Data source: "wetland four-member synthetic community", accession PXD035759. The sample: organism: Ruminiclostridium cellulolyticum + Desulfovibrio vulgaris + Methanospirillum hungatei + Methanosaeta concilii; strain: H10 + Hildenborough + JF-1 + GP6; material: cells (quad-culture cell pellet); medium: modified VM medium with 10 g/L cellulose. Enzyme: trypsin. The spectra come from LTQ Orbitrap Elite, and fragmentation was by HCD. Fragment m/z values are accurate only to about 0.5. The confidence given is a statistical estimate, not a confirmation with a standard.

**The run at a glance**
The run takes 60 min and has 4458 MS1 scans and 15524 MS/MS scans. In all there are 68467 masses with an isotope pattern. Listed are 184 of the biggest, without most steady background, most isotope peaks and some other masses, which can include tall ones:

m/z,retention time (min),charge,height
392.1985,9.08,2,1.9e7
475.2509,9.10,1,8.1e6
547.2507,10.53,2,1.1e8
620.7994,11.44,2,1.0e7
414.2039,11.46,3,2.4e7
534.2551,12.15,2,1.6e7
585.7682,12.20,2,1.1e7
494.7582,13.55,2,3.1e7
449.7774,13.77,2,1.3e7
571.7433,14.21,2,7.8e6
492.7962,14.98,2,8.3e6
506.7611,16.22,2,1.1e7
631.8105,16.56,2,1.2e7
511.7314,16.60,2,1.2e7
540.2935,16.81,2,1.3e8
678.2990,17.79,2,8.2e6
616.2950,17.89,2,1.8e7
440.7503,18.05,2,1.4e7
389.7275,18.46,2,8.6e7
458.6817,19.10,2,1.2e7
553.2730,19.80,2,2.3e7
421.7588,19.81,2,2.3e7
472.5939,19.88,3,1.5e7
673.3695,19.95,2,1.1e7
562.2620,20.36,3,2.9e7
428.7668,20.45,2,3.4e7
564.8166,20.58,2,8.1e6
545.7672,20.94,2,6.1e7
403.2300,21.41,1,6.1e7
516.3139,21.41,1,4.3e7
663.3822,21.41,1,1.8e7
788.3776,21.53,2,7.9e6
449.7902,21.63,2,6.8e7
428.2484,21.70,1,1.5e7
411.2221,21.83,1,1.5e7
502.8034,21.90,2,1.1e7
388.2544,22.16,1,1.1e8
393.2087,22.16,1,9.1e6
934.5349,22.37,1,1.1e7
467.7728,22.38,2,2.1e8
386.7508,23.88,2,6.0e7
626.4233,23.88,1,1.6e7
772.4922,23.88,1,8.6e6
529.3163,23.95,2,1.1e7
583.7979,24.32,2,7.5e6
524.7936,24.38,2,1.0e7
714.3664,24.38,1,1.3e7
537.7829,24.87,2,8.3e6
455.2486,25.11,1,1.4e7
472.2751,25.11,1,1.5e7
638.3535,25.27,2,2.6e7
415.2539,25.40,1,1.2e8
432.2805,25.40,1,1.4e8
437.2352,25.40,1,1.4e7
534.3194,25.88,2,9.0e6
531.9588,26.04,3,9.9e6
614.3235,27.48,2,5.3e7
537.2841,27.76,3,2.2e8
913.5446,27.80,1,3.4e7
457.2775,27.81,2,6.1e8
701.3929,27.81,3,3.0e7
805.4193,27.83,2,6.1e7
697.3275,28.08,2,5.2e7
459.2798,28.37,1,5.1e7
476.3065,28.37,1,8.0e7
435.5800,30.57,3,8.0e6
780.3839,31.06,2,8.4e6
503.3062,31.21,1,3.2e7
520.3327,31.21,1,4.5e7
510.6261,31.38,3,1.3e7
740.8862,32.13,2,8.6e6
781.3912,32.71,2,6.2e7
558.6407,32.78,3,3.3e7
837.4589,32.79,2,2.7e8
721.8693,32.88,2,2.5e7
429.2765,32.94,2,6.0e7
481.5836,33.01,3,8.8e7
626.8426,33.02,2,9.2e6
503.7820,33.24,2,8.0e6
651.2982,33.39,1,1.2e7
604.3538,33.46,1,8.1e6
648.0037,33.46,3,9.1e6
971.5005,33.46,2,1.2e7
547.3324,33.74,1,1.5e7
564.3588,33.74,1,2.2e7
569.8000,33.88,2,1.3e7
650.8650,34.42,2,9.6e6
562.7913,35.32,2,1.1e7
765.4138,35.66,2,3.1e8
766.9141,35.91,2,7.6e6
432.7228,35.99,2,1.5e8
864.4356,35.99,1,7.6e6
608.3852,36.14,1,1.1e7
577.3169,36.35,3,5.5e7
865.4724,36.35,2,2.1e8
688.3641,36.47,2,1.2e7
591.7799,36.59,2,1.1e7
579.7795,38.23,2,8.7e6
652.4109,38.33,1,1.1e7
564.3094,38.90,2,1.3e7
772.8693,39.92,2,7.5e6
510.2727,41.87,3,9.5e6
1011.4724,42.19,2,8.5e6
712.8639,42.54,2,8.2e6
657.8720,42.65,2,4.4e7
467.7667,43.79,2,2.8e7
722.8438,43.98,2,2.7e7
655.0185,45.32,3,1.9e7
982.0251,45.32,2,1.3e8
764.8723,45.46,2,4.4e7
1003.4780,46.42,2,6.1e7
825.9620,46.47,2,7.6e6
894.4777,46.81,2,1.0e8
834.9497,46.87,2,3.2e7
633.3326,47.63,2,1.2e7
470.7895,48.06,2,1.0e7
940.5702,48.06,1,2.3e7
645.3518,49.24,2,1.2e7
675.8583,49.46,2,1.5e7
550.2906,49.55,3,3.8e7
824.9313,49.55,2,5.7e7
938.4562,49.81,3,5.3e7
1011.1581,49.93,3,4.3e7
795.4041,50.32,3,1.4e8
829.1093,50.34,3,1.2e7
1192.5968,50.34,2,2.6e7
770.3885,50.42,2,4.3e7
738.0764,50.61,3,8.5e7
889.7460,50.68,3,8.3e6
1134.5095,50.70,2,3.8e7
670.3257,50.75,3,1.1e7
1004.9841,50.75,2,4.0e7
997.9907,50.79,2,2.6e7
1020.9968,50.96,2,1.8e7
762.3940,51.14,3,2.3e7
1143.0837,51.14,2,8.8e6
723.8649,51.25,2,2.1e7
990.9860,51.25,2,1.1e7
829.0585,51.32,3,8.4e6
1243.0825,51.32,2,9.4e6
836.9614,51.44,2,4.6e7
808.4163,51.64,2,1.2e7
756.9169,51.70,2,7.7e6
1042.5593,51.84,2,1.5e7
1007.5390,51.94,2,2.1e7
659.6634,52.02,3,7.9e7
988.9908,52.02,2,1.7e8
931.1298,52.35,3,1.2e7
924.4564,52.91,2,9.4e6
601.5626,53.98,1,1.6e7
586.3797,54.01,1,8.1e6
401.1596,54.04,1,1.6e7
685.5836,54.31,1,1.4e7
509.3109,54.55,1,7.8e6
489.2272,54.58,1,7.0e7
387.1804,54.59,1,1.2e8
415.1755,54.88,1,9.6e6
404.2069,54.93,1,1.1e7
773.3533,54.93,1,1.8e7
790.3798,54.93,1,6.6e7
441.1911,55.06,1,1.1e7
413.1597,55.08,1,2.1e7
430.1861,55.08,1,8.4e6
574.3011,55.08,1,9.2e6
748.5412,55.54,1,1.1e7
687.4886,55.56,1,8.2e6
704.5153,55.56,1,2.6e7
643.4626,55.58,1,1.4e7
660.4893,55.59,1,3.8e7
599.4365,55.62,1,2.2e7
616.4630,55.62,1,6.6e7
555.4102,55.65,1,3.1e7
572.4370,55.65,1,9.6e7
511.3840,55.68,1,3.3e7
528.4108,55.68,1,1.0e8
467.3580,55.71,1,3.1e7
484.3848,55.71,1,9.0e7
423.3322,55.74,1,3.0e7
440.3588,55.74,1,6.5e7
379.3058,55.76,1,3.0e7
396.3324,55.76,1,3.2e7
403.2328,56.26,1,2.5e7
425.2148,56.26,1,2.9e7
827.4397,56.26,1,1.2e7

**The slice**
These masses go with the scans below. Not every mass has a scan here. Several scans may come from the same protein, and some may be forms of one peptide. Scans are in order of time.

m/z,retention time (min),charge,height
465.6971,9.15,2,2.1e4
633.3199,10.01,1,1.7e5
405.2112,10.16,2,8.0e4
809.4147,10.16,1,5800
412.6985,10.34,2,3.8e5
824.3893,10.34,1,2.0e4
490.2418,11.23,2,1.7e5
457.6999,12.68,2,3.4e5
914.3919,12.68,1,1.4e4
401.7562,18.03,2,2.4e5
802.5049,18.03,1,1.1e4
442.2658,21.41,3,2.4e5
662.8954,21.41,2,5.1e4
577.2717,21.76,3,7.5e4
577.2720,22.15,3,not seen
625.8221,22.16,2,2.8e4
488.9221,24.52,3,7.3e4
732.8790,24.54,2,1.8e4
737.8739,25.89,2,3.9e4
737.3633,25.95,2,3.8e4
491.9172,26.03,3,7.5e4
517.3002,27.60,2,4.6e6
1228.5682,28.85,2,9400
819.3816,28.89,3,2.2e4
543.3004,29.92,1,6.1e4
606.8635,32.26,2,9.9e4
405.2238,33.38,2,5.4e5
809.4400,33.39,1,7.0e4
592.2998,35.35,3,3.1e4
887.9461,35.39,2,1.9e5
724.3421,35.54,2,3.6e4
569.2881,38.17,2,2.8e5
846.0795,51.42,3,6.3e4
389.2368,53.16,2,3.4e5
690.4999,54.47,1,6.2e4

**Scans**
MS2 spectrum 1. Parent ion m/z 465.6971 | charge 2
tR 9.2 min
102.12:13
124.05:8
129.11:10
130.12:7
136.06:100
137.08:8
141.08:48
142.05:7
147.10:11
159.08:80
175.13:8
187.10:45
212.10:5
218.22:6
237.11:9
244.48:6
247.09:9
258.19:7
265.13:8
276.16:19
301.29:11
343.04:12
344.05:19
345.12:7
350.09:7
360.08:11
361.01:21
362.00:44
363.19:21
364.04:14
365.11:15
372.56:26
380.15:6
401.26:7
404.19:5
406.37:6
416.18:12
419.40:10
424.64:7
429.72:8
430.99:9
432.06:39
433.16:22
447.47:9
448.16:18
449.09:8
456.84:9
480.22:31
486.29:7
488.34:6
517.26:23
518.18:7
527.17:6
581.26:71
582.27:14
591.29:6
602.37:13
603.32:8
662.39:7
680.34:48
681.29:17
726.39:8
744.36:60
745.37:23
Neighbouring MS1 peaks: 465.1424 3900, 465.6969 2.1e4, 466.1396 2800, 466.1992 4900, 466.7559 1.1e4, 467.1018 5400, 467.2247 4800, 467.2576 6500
Explained peaks:
147.10	y1
218.22	y2
365.11	y3
480.22	y4
581.26	y5
744.36	y6
187.10	b2
350.09	b3
129.11	y1-H2O
726.39	y6-H2O
159.08	a2
456.84	prec-H2O 2+
136.06	imm Y
582.27	y5 iso1
745.37	y6 iso1
Potential peptides: {"GEYTDM(ox)AK": "99%"}

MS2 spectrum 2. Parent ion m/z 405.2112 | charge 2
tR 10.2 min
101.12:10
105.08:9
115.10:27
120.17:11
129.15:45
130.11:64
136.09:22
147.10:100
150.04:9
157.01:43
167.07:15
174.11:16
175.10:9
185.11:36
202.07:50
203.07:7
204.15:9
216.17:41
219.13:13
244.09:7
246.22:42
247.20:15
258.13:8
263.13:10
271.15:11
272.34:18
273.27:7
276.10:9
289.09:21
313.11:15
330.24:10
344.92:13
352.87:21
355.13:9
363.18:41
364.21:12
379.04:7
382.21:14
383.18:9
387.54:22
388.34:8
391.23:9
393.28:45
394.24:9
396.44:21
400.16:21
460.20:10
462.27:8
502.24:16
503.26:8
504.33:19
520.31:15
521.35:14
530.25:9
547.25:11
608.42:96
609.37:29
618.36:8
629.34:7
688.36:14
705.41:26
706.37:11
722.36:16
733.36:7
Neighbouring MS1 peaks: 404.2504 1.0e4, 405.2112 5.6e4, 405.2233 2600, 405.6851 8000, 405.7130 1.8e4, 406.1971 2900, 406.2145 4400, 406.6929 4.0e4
Explained peaks:
147.10	y1
246.22	y2
393.28	y3
521.35	y4
608.42	y5
722.36	y6
202.07	b2
289.09	b3
129.15	y1-H2O
130.11	y1-NH3
185.11	b2-NH3
271.15	b3-H2O
400.16	b4-NH3
547.25	b5-NH3
174.11	a2
396.44	prec-H2O 2+
120.17	imm F
394.24	y3 iso1
609.37	y5 iso1
Potential peptides: {"SNSQFVK": "99%"}

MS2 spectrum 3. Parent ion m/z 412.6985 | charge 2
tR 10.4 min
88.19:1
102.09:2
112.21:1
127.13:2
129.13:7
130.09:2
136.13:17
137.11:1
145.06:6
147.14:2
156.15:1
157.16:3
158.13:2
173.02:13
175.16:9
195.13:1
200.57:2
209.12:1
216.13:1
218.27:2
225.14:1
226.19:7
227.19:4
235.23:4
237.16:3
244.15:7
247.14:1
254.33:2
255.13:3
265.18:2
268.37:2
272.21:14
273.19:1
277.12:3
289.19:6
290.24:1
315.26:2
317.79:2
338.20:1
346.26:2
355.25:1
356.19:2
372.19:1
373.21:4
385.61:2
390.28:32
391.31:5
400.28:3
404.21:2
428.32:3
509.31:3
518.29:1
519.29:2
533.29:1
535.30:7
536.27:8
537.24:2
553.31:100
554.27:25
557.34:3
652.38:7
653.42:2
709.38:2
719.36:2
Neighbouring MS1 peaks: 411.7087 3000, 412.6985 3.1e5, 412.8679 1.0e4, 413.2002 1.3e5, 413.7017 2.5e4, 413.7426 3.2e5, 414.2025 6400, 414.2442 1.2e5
Explained peaks:
175.16	y1
289.19	y2
390.28	y3
553.31	y4
652.38	y5
173.02	b2
272.21	b3
536.27	b5
157.16	y1-H2O
373.21	y3-NH3
535.30	y4-H2O
145.06	a2
244.15	a3
136.13	imm Y
391.31	y3 iso1
537.24	b5 iso1
554.27	y4 iso1
653.42	y5 iso1
Potential peptides: {"DGVYTNR": "99%"}

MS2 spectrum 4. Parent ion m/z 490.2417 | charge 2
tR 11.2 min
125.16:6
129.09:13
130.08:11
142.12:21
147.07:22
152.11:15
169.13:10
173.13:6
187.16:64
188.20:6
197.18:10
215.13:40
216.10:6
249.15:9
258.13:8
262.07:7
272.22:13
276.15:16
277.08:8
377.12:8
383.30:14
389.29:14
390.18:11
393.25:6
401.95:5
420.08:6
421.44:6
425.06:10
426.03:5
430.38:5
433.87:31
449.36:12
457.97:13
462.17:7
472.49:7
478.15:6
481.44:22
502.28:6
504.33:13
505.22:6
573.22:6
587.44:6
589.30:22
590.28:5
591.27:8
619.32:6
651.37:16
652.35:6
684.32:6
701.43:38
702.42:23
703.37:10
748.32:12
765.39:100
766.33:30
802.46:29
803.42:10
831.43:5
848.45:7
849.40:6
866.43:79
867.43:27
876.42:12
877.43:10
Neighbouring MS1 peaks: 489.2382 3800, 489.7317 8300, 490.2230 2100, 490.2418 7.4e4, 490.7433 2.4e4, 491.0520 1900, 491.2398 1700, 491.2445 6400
Explained peaks:
147.07	y1
276.15	y2
389.29	y3
504.33	y4
651.37	y5
765.39	y6
383.30	y6 2+
866.43	y7
433.87	y7 2+
215.13	b2
591.27	b5
129.09	y1-H2O
258.13	y2-H2O
748.32	y6-NH3
848.45	y7-H2O
197.18	b2-H2O
573.22	b5-H2O
187.16	a2
481.44	prec-H2O 2+
652.35	y5 iso1
766.33	y6 iso1
867.43	y7 iso1
Potential peptides: {"LTNM(ox)DIEK": "99%"}

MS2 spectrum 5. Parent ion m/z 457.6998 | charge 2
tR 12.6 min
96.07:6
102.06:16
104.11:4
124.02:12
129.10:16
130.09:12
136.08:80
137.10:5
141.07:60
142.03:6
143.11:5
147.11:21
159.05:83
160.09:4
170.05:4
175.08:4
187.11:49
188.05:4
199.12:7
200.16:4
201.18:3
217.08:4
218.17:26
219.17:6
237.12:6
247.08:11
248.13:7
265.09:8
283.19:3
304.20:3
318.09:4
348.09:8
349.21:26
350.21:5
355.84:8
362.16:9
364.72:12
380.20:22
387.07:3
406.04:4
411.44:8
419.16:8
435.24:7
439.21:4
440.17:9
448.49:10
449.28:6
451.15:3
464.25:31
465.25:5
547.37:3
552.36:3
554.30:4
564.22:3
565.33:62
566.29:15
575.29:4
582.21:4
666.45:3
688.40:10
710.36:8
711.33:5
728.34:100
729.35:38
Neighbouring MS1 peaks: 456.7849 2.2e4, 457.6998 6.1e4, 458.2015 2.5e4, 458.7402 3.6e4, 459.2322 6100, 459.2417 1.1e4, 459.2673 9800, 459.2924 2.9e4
Compared with scan 1, the neutral mass is about 15.99 Da lighter. Shared peaks include that scan's b2, y1 and y2. Shifted by that mass: that scan's y3 to 349.21, y4 to 464.25, y5 to 565.33, y6 to 728.34.
Explained peaks:
147.11	y1
218.17	y2
349.21	y3
464.25	y4
565.33	y5
283.19	y5 2+
728.34	y6
364.72	y6 2+
187.11	b2
451.15	b4
129.10	y1-H2O
547.37	y5-H2O
710.36	y6-H2O
159.05	a2
104.11	imm M
136.08	imm Y
465.25	y4 iso1
729.35	y6 iso1
Potential peptides: {"GEYTDMAK": "99%"}

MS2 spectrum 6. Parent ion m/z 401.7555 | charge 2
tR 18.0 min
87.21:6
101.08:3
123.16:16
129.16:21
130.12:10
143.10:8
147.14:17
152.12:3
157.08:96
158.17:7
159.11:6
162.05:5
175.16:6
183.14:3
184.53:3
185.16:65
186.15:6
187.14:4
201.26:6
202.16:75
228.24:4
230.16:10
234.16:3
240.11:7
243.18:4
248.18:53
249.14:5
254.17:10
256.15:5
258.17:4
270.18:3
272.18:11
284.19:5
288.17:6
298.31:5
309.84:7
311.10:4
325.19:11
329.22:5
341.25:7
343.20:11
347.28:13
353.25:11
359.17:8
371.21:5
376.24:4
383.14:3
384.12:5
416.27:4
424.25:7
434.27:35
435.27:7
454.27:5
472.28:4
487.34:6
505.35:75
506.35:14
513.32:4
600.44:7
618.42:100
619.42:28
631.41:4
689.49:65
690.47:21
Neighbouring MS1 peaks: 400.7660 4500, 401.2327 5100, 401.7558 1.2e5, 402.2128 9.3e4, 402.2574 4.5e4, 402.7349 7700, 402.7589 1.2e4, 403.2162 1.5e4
Explained peaks:
147.14	y1
248.18	y2
347.28	y3
434.27	y4
505.35	y5
618.42	y6
689.49	y7
185.16	b2
298.31	b3
129.16	y1-H2O
230.16	y2-H2O
329.22	y3-H2O
416.27	y4-H2O
487.34	y5-H2O
600.44	y6-H2O
157.08	a2
270.18	a3
341.25	a4
435.27	y4 iso1
506.35	y5 iso1
619.42	y6 iso1
690.47	y7 iso1
Potential peptides: {"LAIASVTK": "99%"}

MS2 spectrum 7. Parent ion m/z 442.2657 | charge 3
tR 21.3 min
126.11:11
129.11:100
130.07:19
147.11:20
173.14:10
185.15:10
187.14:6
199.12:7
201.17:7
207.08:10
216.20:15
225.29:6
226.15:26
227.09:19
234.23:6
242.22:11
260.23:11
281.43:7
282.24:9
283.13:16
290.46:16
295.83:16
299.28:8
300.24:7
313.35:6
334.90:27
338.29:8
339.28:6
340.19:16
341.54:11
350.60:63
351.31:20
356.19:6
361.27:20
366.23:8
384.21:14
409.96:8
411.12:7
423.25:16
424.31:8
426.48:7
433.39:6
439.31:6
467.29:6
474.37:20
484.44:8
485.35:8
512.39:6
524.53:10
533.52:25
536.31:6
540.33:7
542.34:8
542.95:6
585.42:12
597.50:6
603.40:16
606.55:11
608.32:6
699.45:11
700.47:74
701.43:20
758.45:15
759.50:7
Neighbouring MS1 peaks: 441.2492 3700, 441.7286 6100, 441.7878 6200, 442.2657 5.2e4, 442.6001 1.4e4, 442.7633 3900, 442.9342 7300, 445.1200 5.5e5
Explained peaks:
147.11	y1
260.23	y2
361.27	y3
474.37	y4
603.40	y5
700.47	y6
350.60	y6 2+
542.34	y10 2+
606.55	y11 2+
242.22	b2
339.28	b3
467.29	b4
234.23	b4 2+
313.35	b6 2+
426.48	b8 2+
129.11	y1-H2O
585.42	y5-H2O
608.32	b6-NH3
439.31	a4
533.52	b10 2+ or y10-H2O 2+
701.43	y6 iso1
Potential peptides: {"LKPQGTPEITIK": "99%"}

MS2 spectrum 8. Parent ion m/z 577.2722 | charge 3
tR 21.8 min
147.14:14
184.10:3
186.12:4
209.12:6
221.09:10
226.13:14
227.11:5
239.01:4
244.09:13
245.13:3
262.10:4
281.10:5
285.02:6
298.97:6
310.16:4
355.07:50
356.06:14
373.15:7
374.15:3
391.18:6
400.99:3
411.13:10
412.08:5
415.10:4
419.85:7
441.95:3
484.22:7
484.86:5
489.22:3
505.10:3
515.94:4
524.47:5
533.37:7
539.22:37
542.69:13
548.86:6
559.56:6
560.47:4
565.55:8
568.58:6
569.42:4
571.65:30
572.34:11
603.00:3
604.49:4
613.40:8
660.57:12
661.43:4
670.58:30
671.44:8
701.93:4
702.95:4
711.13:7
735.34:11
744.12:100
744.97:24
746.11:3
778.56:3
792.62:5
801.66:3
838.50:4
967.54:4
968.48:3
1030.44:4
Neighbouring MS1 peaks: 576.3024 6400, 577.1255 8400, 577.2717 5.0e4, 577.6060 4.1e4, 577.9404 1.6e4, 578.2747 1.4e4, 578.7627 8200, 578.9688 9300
Explained peaks:
147.14	y1
310.16	y2
411.13	y3
838.50	y7
419.85	y7 2+
967.54	y8
484.22	y8 2+
548.86	y9 2+
613.40	y10 2+
670.58	y11 2+
744.12	y12 2+
539.22	y13 3+
244.09	b2
391.18	b3
505.10	b4
603.00	b10 2+
660.57	b11 2+
226.13	b2-H2O
571.65	prec-H2O 3+
Potential peptides: {"DKFNEEEGVRDTYK": "99%"}

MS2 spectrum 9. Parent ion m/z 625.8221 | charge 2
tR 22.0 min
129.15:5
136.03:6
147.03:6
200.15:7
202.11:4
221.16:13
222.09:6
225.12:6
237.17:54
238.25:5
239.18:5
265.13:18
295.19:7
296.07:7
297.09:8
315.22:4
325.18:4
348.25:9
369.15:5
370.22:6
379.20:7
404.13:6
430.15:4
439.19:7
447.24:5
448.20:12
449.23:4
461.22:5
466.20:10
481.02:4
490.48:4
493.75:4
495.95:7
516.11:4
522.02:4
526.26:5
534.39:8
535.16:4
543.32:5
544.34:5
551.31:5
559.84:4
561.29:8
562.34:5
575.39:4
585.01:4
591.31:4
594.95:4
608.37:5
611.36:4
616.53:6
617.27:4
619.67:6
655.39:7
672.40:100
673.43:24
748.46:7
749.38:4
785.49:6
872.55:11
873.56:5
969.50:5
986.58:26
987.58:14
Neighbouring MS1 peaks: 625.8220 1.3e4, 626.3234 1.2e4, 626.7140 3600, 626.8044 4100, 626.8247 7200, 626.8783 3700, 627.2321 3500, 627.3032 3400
Explained peaks:
348.25	y3
461.22	y4
672.40	y6
785.49	y7
872.55	y8
986.58	y9
493.75	y9 2+
265.13	b2
379.20	b3
466.20	b4
129.15	y1-H2O
655.39	y6-NH3
969.50	y9-NH3
448.20	b4-H2O
561.29	b5-H2O
237.17	a2
551.31	a5
136.03	imm Y
673.43	y6 iso1
873.56	y8 iso1
987.58	y9 iso1
Potential peptides: {"TYNSIPNINSK": "99%"}

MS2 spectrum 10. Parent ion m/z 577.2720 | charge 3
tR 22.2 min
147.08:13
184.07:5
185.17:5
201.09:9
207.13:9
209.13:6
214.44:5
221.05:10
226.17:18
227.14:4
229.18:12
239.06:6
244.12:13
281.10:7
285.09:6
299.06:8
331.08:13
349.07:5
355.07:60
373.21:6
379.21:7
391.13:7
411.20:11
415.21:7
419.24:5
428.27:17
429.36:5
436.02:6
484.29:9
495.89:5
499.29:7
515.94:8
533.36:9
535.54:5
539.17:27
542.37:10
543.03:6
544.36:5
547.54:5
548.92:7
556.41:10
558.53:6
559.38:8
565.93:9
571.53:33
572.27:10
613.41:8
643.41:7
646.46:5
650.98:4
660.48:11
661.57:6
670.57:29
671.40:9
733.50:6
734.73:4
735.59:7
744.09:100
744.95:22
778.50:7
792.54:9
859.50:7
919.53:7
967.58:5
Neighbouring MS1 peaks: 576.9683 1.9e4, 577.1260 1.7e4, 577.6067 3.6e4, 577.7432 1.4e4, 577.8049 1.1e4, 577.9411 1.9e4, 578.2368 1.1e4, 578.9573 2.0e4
Same precursor as scan 8 and at about the same time. Shared peaks include scan 8's y3, y8, y8 2+, y9 2+, y10 2+, y11 2+, y12 2+ and y13 3+.
Explained peaks:
147.08	y1
411.20	y3
967.58	y8
484.29	y8 2+
548.92	y9 2+
613.41	y10 2+
670.57	y11 2+
744.09	y12 2+
539.17	y13 3+
244.12	b2
391.13	b3
660.48	b11 2+
792.54	b13 2+
226.17	b2-H2O
571.53	prec-H2O 3+
Potential peptides: {"DKFNEEEGVRDTYK": "99%"}

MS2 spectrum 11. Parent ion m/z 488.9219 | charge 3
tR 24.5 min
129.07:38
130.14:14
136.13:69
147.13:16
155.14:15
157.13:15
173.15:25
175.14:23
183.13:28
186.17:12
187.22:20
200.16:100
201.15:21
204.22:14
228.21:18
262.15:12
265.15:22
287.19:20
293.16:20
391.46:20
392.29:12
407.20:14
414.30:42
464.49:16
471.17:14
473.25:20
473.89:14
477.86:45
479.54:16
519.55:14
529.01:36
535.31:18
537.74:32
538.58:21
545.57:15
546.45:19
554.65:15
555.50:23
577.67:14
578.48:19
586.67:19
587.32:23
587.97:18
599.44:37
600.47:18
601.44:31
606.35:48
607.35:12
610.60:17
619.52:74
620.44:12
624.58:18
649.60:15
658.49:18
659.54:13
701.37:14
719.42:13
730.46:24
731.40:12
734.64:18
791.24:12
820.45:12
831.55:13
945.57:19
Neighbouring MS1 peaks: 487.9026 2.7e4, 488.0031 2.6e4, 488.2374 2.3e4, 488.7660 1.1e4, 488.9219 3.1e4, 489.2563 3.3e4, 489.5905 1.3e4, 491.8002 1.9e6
Explained peaks:
147.13	y1
204.22	y2
414.30	y4
599.44	y6
730.46	y7
831.55	y8
945.57	y9
473.25	y9 2+
537.74	y10 2+
619.52	y11 2+
228.21	b2
129.07	y1-H2O
186.17	y2-H2O
200.16	a2
136.13	imm Y
600.47	y6 iso1
731.40	y7 iso1
Potential peptides: {"NLYENTMGKPLGK": "99%"}

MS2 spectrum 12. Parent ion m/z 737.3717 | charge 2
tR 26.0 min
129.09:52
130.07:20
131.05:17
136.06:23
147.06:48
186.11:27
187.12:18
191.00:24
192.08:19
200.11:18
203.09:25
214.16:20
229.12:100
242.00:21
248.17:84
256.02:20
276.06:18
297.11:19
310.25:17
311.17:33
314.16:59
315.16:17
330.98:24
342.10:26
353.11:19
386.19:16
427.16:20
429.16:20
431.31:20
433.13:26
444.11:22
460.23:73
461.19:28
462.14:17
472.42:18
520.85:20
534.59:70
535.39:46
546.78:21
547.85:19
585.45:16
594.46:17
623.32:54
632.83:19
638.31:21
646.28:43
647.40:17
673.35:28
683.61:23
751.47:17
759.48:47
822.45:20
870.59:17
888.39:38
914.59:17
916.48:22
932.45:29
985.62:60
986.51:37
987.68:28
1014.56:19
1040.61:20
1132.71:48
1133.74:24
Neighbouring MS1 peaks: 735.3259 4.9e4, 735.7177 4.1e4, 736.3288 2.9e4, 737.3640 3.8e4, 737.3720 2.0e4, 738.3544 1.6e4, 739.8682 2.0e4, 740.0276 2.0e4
Explained peaks:
147.06	y1
248.17	y2
460.23	y4
623.32	y5
751.47	y6
822.45	y7
985.62	y8
1132.71	y9
229.12	b3
342.10	b4
1014.56	b9
129.09	y1-H2O
314.16	a4
136.06	imm Y
461.19	y4 iso1
986.51	y8 iso1
1133.74	y9 iso1
Potential peptides: {"GGNIFYAKYPDTK": "99%"}

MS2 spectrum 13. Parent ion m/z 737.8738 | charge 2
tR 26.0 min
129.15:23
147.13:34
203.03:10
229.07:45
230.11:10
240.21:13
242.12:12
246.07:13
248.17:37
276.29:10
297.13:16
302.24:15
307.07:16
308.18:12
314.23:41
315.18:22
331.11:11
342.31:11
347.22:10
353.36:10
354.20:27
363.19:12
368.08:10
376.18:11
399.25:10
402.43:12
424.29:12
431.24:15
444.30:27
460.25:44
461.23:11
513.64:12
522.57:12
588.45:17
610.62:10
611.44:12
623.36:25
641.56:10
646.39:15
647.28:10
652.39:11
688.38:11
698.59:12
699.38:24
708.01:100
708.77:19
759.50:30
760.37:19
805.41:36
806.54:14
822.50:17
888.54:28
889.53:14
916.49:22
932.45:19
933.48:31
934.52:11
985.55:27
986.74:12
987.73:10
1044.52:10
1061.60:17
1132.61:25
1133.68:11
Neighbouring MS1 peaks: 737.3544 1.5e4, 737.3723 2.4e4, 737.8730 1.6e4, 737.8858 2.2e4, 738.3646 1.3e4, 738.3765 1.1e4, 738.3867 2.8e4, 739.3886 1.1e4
Explained peaks:
147.13	y1
248.17	y2
363.19	y3
460.25	y4
623.36	y5
822.50	y7
985.55	y8
1132.61	y9
229.07	b3
342.31	b4
652.39	b6
129.15	y1-H2O
805.41	y7-NH3
314.23	a4
806.54	y7-NH3 iso1
986.74	y8 iso1
1133.68	y9 iso1
Potential peptides: {"GGNIFYAKYPDTK picked at isotope +1": "99%"}

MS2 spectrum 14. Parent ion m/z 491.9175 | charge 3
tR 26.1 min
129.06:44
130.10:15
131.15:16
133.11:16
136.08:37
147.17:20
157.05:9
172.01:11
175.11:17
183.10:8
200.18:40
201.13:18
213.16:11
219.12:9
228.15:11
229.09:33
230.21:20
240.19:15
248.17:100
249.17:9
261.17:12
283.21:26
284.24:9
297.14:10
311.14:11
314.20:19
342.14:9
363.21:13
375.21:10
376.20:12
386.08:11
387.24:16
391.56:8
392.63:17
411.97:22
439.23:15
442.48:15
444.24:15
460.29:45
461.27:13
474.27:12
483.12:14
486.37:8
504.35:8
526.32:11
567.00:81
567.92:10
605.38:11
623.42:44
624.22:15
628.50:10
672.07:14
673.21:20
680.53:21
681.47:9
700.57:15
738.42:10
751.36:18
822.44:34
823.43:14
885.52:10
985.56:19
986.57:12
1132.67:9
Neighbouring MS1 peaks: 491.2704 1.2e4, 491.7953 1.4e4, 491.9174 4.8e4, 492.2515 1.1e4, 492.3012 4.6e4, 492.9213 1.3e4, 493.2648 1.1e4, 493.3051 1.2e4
Same neutral mass as scan 12, in a different charge state and at about the same time. The peaks in common include that scan's b4, y1, y2, y4, y6, y7, y8 and y9.
Explained peaks:
147.17	y1
248.17	y2
363.21	y3
460.29	y4
751.36	y6
376.20	y6 2+
822.44	y7
411.97	y7 2+
985.56	y8
1132.67	y9
567.00	y9 2+
680.53	y11 2+
229.09	b3
342.14	b4
129.06	y1-H2O
314.20	a4
623.42	y5 or y10 2+
136.08	imm Y
461.27	y4 iso1
823.43	y7 iso1
986.57	y8 iso1
Potential peptides: {"GGNIFYAKYPDTK": "99%"}

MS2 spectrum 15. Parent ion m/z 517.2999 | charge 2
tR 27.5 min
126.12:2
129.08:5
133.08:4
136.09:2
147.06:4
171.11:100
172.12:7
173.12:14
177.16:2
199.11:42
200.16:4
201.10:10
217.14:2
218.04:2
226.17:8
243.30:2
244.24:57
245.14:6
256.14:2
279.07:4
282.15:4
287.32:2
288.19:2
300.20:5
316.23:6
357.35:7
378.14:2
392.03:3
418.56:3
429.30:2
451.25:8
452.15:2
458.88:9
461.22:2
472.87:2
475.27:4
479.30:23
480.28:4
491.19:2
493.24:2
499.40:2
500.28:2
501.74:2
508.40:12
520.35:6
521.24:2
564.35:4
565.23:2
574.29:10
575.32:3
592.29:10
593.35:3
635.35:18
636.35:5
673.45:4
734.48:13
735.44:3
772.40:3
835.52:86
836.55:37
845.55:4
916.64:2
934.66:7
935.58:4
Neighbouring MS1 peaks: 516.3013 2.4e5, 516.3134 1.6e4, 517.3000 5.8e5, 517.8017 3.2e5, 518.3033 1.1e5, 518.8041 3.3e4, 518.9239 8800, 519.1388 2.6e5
Explained peaks:
147.06	y1
244.24	y2
357.35	y3
520.35	y4
635.35	y5
734.48	y6
835.52	y7
934.66	y8
199.11	b2
300.20	b3
129.08	y1-H2O
226.17	y2-H2O
458.88	y8-H2O 2+
282.15	b3-H2O
772.40	b7-H2O
171.11	a2
508.40	prec-H2O 2+
136.09	imm Y
521.24	y4 iso1
636.35	y5 iso1
735.44	y6 iso1
836.55	y7 iso1
935.58	y8 iso1
Potential peptides: {"VVTVDYIPK": "99%"}

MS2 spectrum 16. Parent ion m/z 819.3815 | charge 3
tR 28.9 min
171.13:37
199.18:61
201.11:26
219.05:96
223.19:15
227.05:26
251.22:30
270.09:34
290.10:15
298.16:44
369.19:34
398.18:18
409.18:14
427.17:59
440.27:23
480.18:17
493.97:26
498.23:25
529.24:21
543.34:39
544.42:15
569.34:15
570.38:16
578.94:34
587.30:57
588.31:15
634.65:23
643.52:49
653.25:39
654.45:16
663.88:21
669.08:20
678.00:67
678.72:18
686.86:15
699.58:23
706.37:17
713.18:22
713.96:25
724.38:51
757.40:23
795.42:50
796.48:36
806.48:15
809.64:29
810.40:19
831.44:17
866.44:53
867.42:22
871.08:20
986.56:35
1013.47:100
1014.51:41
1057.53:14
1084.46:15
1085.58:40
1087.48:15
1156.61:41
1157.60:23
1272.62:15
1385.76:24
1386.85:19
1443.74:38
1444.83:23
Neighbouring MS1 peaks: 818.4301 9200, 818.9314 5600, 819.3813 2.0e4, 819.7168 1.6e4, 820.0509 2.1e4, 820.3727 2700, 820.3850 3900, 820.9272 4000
Explained peaks:
219.05	y2
290.10	y3
587.30	y6
1013.47	y10
1084.46	y11
199.18	b2
757.40	b7
986.56	b9
493.97	b9 2+
1085.58	b10
543.34	b10 2+
1156.61	b11
578.94	b11 2+
643.52	b12 2+
686.86	b13 2+
1443.74	b14
806.48	b16 2+
871.08	b17 2+
201.11	y2-H2O
569.34	y6-H2O
678.00	b13-H2O 2+
171.13	a2
588.31	y6 iso1
1014.51	y10 iso1
1157.60	b11 iso1
1444.83	b14 iso1
Potential peptides: {"VVSEDKVNDVAESAPAEEPEAAAE": "99%"}

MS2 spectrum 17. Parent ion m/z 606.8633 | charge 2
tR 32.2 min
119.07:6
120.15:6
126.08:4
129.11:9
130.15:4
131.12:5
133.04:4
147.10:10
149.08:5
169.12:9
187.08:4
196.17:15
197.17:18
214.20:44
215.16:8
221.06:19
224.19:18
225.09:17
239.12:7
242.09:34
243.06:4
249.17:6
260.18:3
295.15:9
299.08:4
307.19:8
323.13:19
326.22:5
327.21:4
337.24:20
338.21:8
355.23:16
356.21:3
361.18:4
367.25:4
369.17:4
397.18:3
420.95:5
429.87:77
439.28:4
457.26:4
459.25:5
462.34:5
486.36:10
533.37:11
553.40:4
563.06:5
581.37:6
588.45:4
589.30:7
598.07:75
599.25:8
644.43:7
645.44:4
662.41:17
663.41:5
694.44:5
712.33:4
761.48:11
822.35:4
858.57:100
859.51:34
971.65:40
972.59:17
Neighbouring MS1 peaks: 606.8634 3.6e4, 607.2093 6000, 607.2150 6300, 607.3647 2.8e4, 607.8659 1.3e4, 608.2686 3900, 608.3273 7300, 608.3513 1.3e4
Explained peaks:
147.10	y1
260.18	y2
361.18	y3
462.34	y4
533.37	y5
662.41	y6
761.48	y7
858.57	y8
429.87	y8 2+
971.65	y9
486.36	y9 2+
242.09	b2
355.23	b3
129.11	y1-H2O
644.43	y6-H2O
224.19	b2-H2O
337.24	b3-H2O
214.20	a2
598.07	prec-H2O 2+
356.21	b3 iso1
859.51	y8 iso1
972.59	y9 iso1
Potential peptides: {"QILPVEATTIK": "99%"}

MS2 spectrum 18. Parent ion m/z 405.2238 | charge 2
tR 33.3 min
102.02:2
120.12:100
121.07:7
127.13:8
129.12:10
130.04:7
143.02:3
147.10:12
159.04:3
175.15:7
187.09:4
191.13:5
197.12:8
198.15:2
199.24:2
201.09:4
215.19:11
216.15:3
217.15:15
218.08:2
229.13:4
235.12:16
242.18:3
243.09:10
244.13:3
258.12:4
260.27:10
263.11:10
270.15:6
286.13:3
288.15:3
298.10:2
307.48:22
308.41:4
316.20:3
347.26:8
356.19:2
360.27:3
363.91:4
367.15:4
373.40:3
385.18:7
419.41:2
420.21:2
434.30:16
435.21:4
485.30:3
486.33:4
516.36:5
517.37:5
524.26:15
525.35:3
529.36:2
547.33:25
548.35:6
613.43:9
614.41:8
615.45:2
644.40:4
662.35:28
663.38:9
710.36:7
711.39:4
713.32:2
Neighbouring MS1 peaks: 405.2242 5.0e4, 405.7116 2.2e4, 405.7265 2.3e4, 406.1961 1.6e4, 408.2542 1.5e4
Explained peaks:
147.10	y1
260.27	y2
347.26	y3
434.30	y4
547.33	y5
662.35	y6
263.11	b2
663.38	b6
129.12	y1-H2O
242.18	y2-H2O
529.36	y5-H2O
644.40	y6-H2O
235.12	a2
548.35	y5 iso1
Potential peptides: {"FDLSSLK": "95%"}

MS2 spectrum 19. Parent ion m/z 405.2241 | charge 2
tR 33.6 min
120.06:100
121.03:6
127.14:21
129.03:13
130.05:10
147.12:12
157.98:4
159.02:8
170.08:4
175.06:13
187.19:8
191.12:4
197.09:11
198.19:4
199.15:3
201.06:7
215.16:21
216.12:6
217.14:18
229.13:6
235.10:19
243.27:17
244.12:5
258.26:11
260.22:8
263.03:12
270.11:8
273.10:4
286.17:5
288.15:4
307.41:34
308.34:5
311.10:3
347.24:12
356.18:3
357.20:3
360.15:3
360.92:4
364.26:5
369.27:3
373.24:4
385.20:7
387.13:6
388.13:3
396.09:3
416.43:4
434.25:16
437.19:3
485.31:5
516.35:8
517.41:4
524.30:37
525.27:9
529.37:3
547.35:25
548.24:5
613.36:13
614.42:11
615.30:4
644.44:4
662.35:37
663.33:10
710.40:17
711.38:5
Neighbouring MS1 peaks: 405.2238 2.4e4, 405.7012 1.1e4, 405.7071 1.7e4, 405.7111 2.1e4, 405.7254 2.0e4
The same precursor as scan 18 and at about the same time. Shared peaks include that scan's b2, y1, y2, y3, y4, y5 and y6.
Explained peaks:
147.12	y1
260.22	y2
347.24	y3
434.25	y4
547.35	y5
662.35	y6
263.03	b2
129.03	y1-H2O
529.37	y5-H2O
644.44	y6-H2O
235.10	a2
548.24	y5 iso1
Potential peptides: {"FDLSSLK": "95%"}

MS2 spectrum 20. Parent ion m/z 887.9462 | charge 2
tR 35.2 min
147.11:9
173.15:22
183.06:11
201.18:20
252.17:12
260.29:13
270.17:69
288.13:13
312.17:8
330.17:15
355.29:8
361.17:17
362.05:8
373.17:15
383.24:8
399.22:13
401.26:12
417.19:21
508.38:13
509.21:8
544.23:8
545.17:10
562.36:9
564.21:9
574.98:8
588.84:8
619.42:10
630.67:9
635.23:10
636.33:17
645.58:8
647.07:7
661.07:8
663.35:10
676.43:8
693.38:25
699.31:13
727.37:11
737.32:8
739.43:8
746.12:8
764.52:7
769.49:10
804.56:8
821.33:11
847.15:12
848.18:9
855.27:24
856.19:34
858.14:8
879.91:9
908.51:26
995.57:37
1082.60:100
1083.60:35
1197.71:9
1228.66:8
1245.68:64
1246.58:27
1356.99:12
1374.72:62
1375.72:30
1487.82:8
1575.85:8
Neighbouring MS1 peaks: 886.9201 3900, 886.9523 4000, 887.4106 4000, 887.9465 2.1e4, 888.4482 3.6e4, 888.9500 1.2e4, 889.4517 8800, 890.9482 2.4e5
Explained peaks:
147.11	y1
260.29	y2
361.17	y3
508.38	y4
636.33	y5
908.51	y8
995.57	y9
1082.60	y10
1245.68	y11
1374.72	y12
1487.82	y13
201.18	b2
288.13	b3
401.26	b4
619.42	y5-NH3
676.43	y6-NH3
804.56	y7-NH3
1228.66	y11-NH3
183.06	b2-H2O
270.17	b3-H2O
383.24	b4-H2O
173.15	a2
693.38	b6 or y6
1083.60	y10 iso1
1246.58	y11 iso1
1375.72	y12 iso1
Potential peptides: {"ISSIEYSSSQGQFTLK": "99%"}

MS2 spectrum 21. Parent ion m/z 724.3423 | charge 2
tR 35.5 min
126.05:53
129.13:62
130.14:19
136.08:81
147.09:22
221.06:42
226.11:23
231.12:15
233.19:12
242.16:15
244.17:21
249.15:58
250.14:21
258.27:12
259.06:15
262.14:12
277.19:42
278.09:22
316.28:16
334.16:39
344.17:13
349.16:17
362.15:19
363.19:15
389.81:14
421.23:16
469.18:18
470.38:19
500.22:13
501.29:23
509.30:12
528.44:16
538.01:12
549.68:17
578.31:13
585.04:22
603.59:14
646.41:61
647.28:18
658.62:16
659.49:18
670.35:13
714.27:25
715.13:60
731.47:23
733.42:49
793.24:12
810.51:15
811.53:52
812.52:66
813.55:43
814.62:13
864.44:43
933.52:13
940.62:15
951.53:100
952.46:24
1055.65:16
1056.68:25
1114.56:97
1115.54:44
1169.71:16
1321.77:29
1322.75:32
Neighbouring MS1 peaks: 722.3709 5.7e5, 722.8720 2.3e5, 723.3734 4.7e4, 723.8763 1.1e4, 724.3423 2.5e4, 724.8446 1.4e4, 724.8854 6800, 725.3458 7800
Explained peaks:
147.09	y1
262.14	y2
349.16	y3
646.41	y6
733.42	y7
864.44	y8
951.53	y9
1114.56	y10
221.06	b2
334.16	b3
129.13	y1-H2O
244.17	y2-H2O
316.28	b3-H2O
469.18	a4
715.13	prec-H2O 2+
647.28	y6 iso1
952.46	y9 iso1
1115.54	y10 iso1
Potential peptides: {"YGIYSMSPSLSDK": "99%"}

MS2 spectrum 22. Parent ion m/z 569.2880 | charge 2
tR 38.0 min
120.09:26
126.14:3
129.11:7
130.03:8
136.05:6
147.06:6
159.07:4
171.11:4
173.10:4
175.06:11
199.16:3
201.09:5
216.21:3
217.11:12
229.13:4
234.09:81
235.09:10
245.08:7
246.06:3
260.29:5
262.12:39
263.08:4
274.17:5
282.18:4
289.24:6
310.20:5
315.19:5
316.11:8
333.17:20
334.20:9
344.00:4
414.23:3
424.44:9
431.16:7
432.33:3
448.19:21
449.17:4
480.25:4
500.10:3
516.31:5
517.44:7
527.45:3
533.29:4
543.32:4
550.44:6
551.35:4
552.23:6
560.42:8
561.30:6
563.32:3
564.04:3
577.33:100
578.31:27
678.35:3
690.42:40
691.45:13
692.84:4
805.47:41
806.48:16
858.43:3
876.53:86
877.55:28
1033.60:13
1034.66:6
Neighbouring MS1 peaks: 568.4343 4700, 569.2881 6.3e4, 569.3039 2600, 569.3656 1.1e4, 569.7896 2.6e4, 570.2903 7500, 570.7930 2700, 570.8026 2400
Explained peaks:
175.06	y1
480.25	y4
577.33	y5
289.24	y5 2+
690.42	y6
805.47	y7
876.53	y8
262.12	b2
448.19	b4
229.13	y2-NH3
858.43	y8-H2O
245.08	b2-NH3
316.11	b3-NH3
431.16	b4-NH3
543.32	b5-H2O
234.09	a2
533.29	a5
333.17	b3 or y3
120.09	imm F
449.17	b4 iso1
578.31	y5 iso1
691.45	y6 iso1
806.48	y7 iso1
877.55	y8 iso1
Potential peptides: {"NFADIPFSAR": "99%"}

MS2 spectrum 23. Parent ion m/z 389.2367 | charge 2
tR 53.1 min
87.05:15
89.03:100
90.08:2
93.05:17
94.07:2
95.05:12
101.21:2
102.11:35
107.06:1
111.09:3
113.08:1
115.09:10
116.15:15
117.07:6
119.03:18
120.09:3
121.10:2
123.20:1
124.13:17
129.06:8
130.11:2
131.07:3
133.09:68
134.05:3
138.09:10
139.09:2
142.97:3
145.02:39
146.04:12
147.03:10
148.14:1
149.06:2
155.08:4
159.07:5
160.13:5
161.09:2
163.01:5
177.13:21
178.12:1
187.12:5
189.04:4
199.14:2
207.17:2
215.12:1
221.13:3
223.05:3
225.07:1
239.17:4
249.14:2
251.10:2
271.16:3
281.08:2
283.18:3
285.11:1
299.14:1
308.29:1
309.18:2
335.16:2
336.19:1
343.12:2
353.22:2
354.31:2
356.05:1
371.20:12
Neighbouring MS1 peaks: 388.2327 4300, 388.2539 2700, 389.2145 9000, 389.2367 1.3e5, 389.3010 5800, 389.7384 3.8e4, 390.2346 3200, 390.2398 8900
Explained peaks: none
Potential peptides: not identified

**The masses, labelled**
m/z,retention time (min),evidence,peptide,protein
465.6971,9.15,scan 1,GEYTDM(ox)AK,Peptidase S8 and S53 subtilisin kexin sedolisin (B8I0G0)
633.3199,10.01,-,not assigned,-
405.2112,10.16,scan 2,SNSQFVK,Peptidase S8 and S53 subtilisin kexin sedolisin (B8I0G0)
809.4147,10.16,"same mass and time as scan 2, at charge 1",SNSQFVK,Peptidase S8 and S53 subtilisin kexin sedolisin (B8I0G0)
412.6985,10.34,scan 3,DGVYTNR,DUF4340 domain-containing protein (B8I5A5)
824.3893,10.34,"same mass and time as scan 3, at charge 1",DGVYTNR,DUF4340 domain-containing protein (B8I5A5)
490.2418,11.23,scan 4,LTNM(ox)DIEK,Peptidase S8 and S53 subtilisin kexin sedolisin (B8I0G0)
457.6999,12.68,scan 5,GEYTDMAK,Peptidase S8 and S53 subtilisin kexin sedolisin (B8I0G0)
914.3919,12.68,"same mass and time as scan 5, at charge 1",GEYTDMAK,Peptidase S8 and S53 subtilisin kexin sedolisin (B8I0G0)
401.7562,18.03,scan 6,LAIASVTK,serine-type D-Ala-D-Ala carboxypeptidase (B8I2V7)
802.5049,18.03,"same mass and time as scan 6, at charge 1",LAIASVTK,serine-type D-Ala-D-Ala carboxypeptidase (B8I2V7)
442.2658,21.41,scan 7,LKPQGTPEITIK,DUF4340 domain-containing protein (B8I5A5)
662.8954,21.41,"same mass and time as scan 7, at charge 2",LKPQGTPEITIK,DUF4340 domain-containing protein (B8I5A5)
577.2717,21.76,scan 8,DKFNEEEGVRDTYK,DUF4340 domain-containing protein (B8I5A5)
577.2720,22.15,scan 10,DKFNEEEGVRDTYK,DUF4340 domain-containing protein (B8I5A5)
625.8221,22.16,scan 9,TYNSIPNINSK,Peptidase S8 and S53 subtilisin kexin sedolisin (B8I0G0)
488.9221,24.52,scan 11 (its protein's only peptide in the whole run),NLYENTMGKPLGK,DUF218 domain-containing protein (B8I623) (rests on one peptide)
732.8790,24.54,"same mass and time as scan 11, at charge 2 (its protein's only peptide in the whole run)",NLYENTMGKPLGK,DUF218 domain-containing protein (B8I623) (rests on one peptide)
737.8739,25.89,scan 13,GGNIFYAKYPDTK picked at isotope +1,DUF4340 domain-containing protein (B8I5A5)
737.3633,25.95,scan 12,GGNIFYAKYPDTK,DUF4340 domain-containing protein (B8I5A5)
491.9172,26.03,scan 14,GGNIFYAKYPDTK,DUF4340 domain-containing protein (B8I5A5)
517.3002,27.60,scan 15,VVTVDYIPK,DUF4340 domain-containing protein (B8I5A5)
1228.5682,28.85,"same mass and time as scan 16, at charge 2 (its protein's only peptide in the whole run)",VVSEDKVNDVAESAPAEEPEAAAE,rplI (rests on one peptide)
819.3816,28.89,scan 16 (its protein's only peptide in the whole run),VVSEDKVNDVAESAPAEEPEAAAE,rplI (rests on one peptide)
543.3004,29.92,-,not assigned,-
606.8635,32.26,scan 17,QILPVEATTIK,DUF4340 domain-containing protein (B8I5A5)
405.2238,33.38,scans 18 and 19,FDLSSLK,AMP-dependent synthetase and ligase (B8I6I4)
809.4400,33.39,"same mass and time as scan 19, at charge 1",FDLSSLK,AMP-dependent synthetase and ligase (B8I6I4)
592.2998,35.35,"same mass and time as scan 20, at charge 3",ISSIEYSSSQGQFTLK,DUF4340 domain-containing protein (B8I5A5)
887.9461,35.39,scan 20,ISSIEYSSSQGQFTLK,DUF4340 domain-containing protein (B8I5A5)
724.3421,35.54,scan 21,YGIYSMSPSLSDK,Peptidase S8 and S53 subtilisin kexin sedolisin (B8I0G0)
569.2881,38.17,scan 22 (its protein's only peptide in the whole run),NFADIPFSAR,mcsB (rests on one peptide)
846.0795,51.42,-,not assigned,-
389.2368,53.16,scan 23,not assigned,-
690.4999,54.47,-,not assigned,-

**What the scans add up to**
- Scans 1, 2, 4, 5, 9 and 21: 5 peptides of Peptidase S8 and S53 subtilisin kexin sedolisin (Ccel_3196, B8I0G0). These scans cover residues 163-169, 191-198, 220-230, 339-346 and 488-500 of its 632 residues.
- Scans 3, 7, 8, 10, 12, 13, 14, 15, 17 and 20: 7 peptides of DUF4340 domain-containing protein (Ccel_0298, B8I5A5). These scans cover residues 55-70, 181-191, 290-302, 400-411, 420-428, 438-444 and 449-462 of its 472 residues.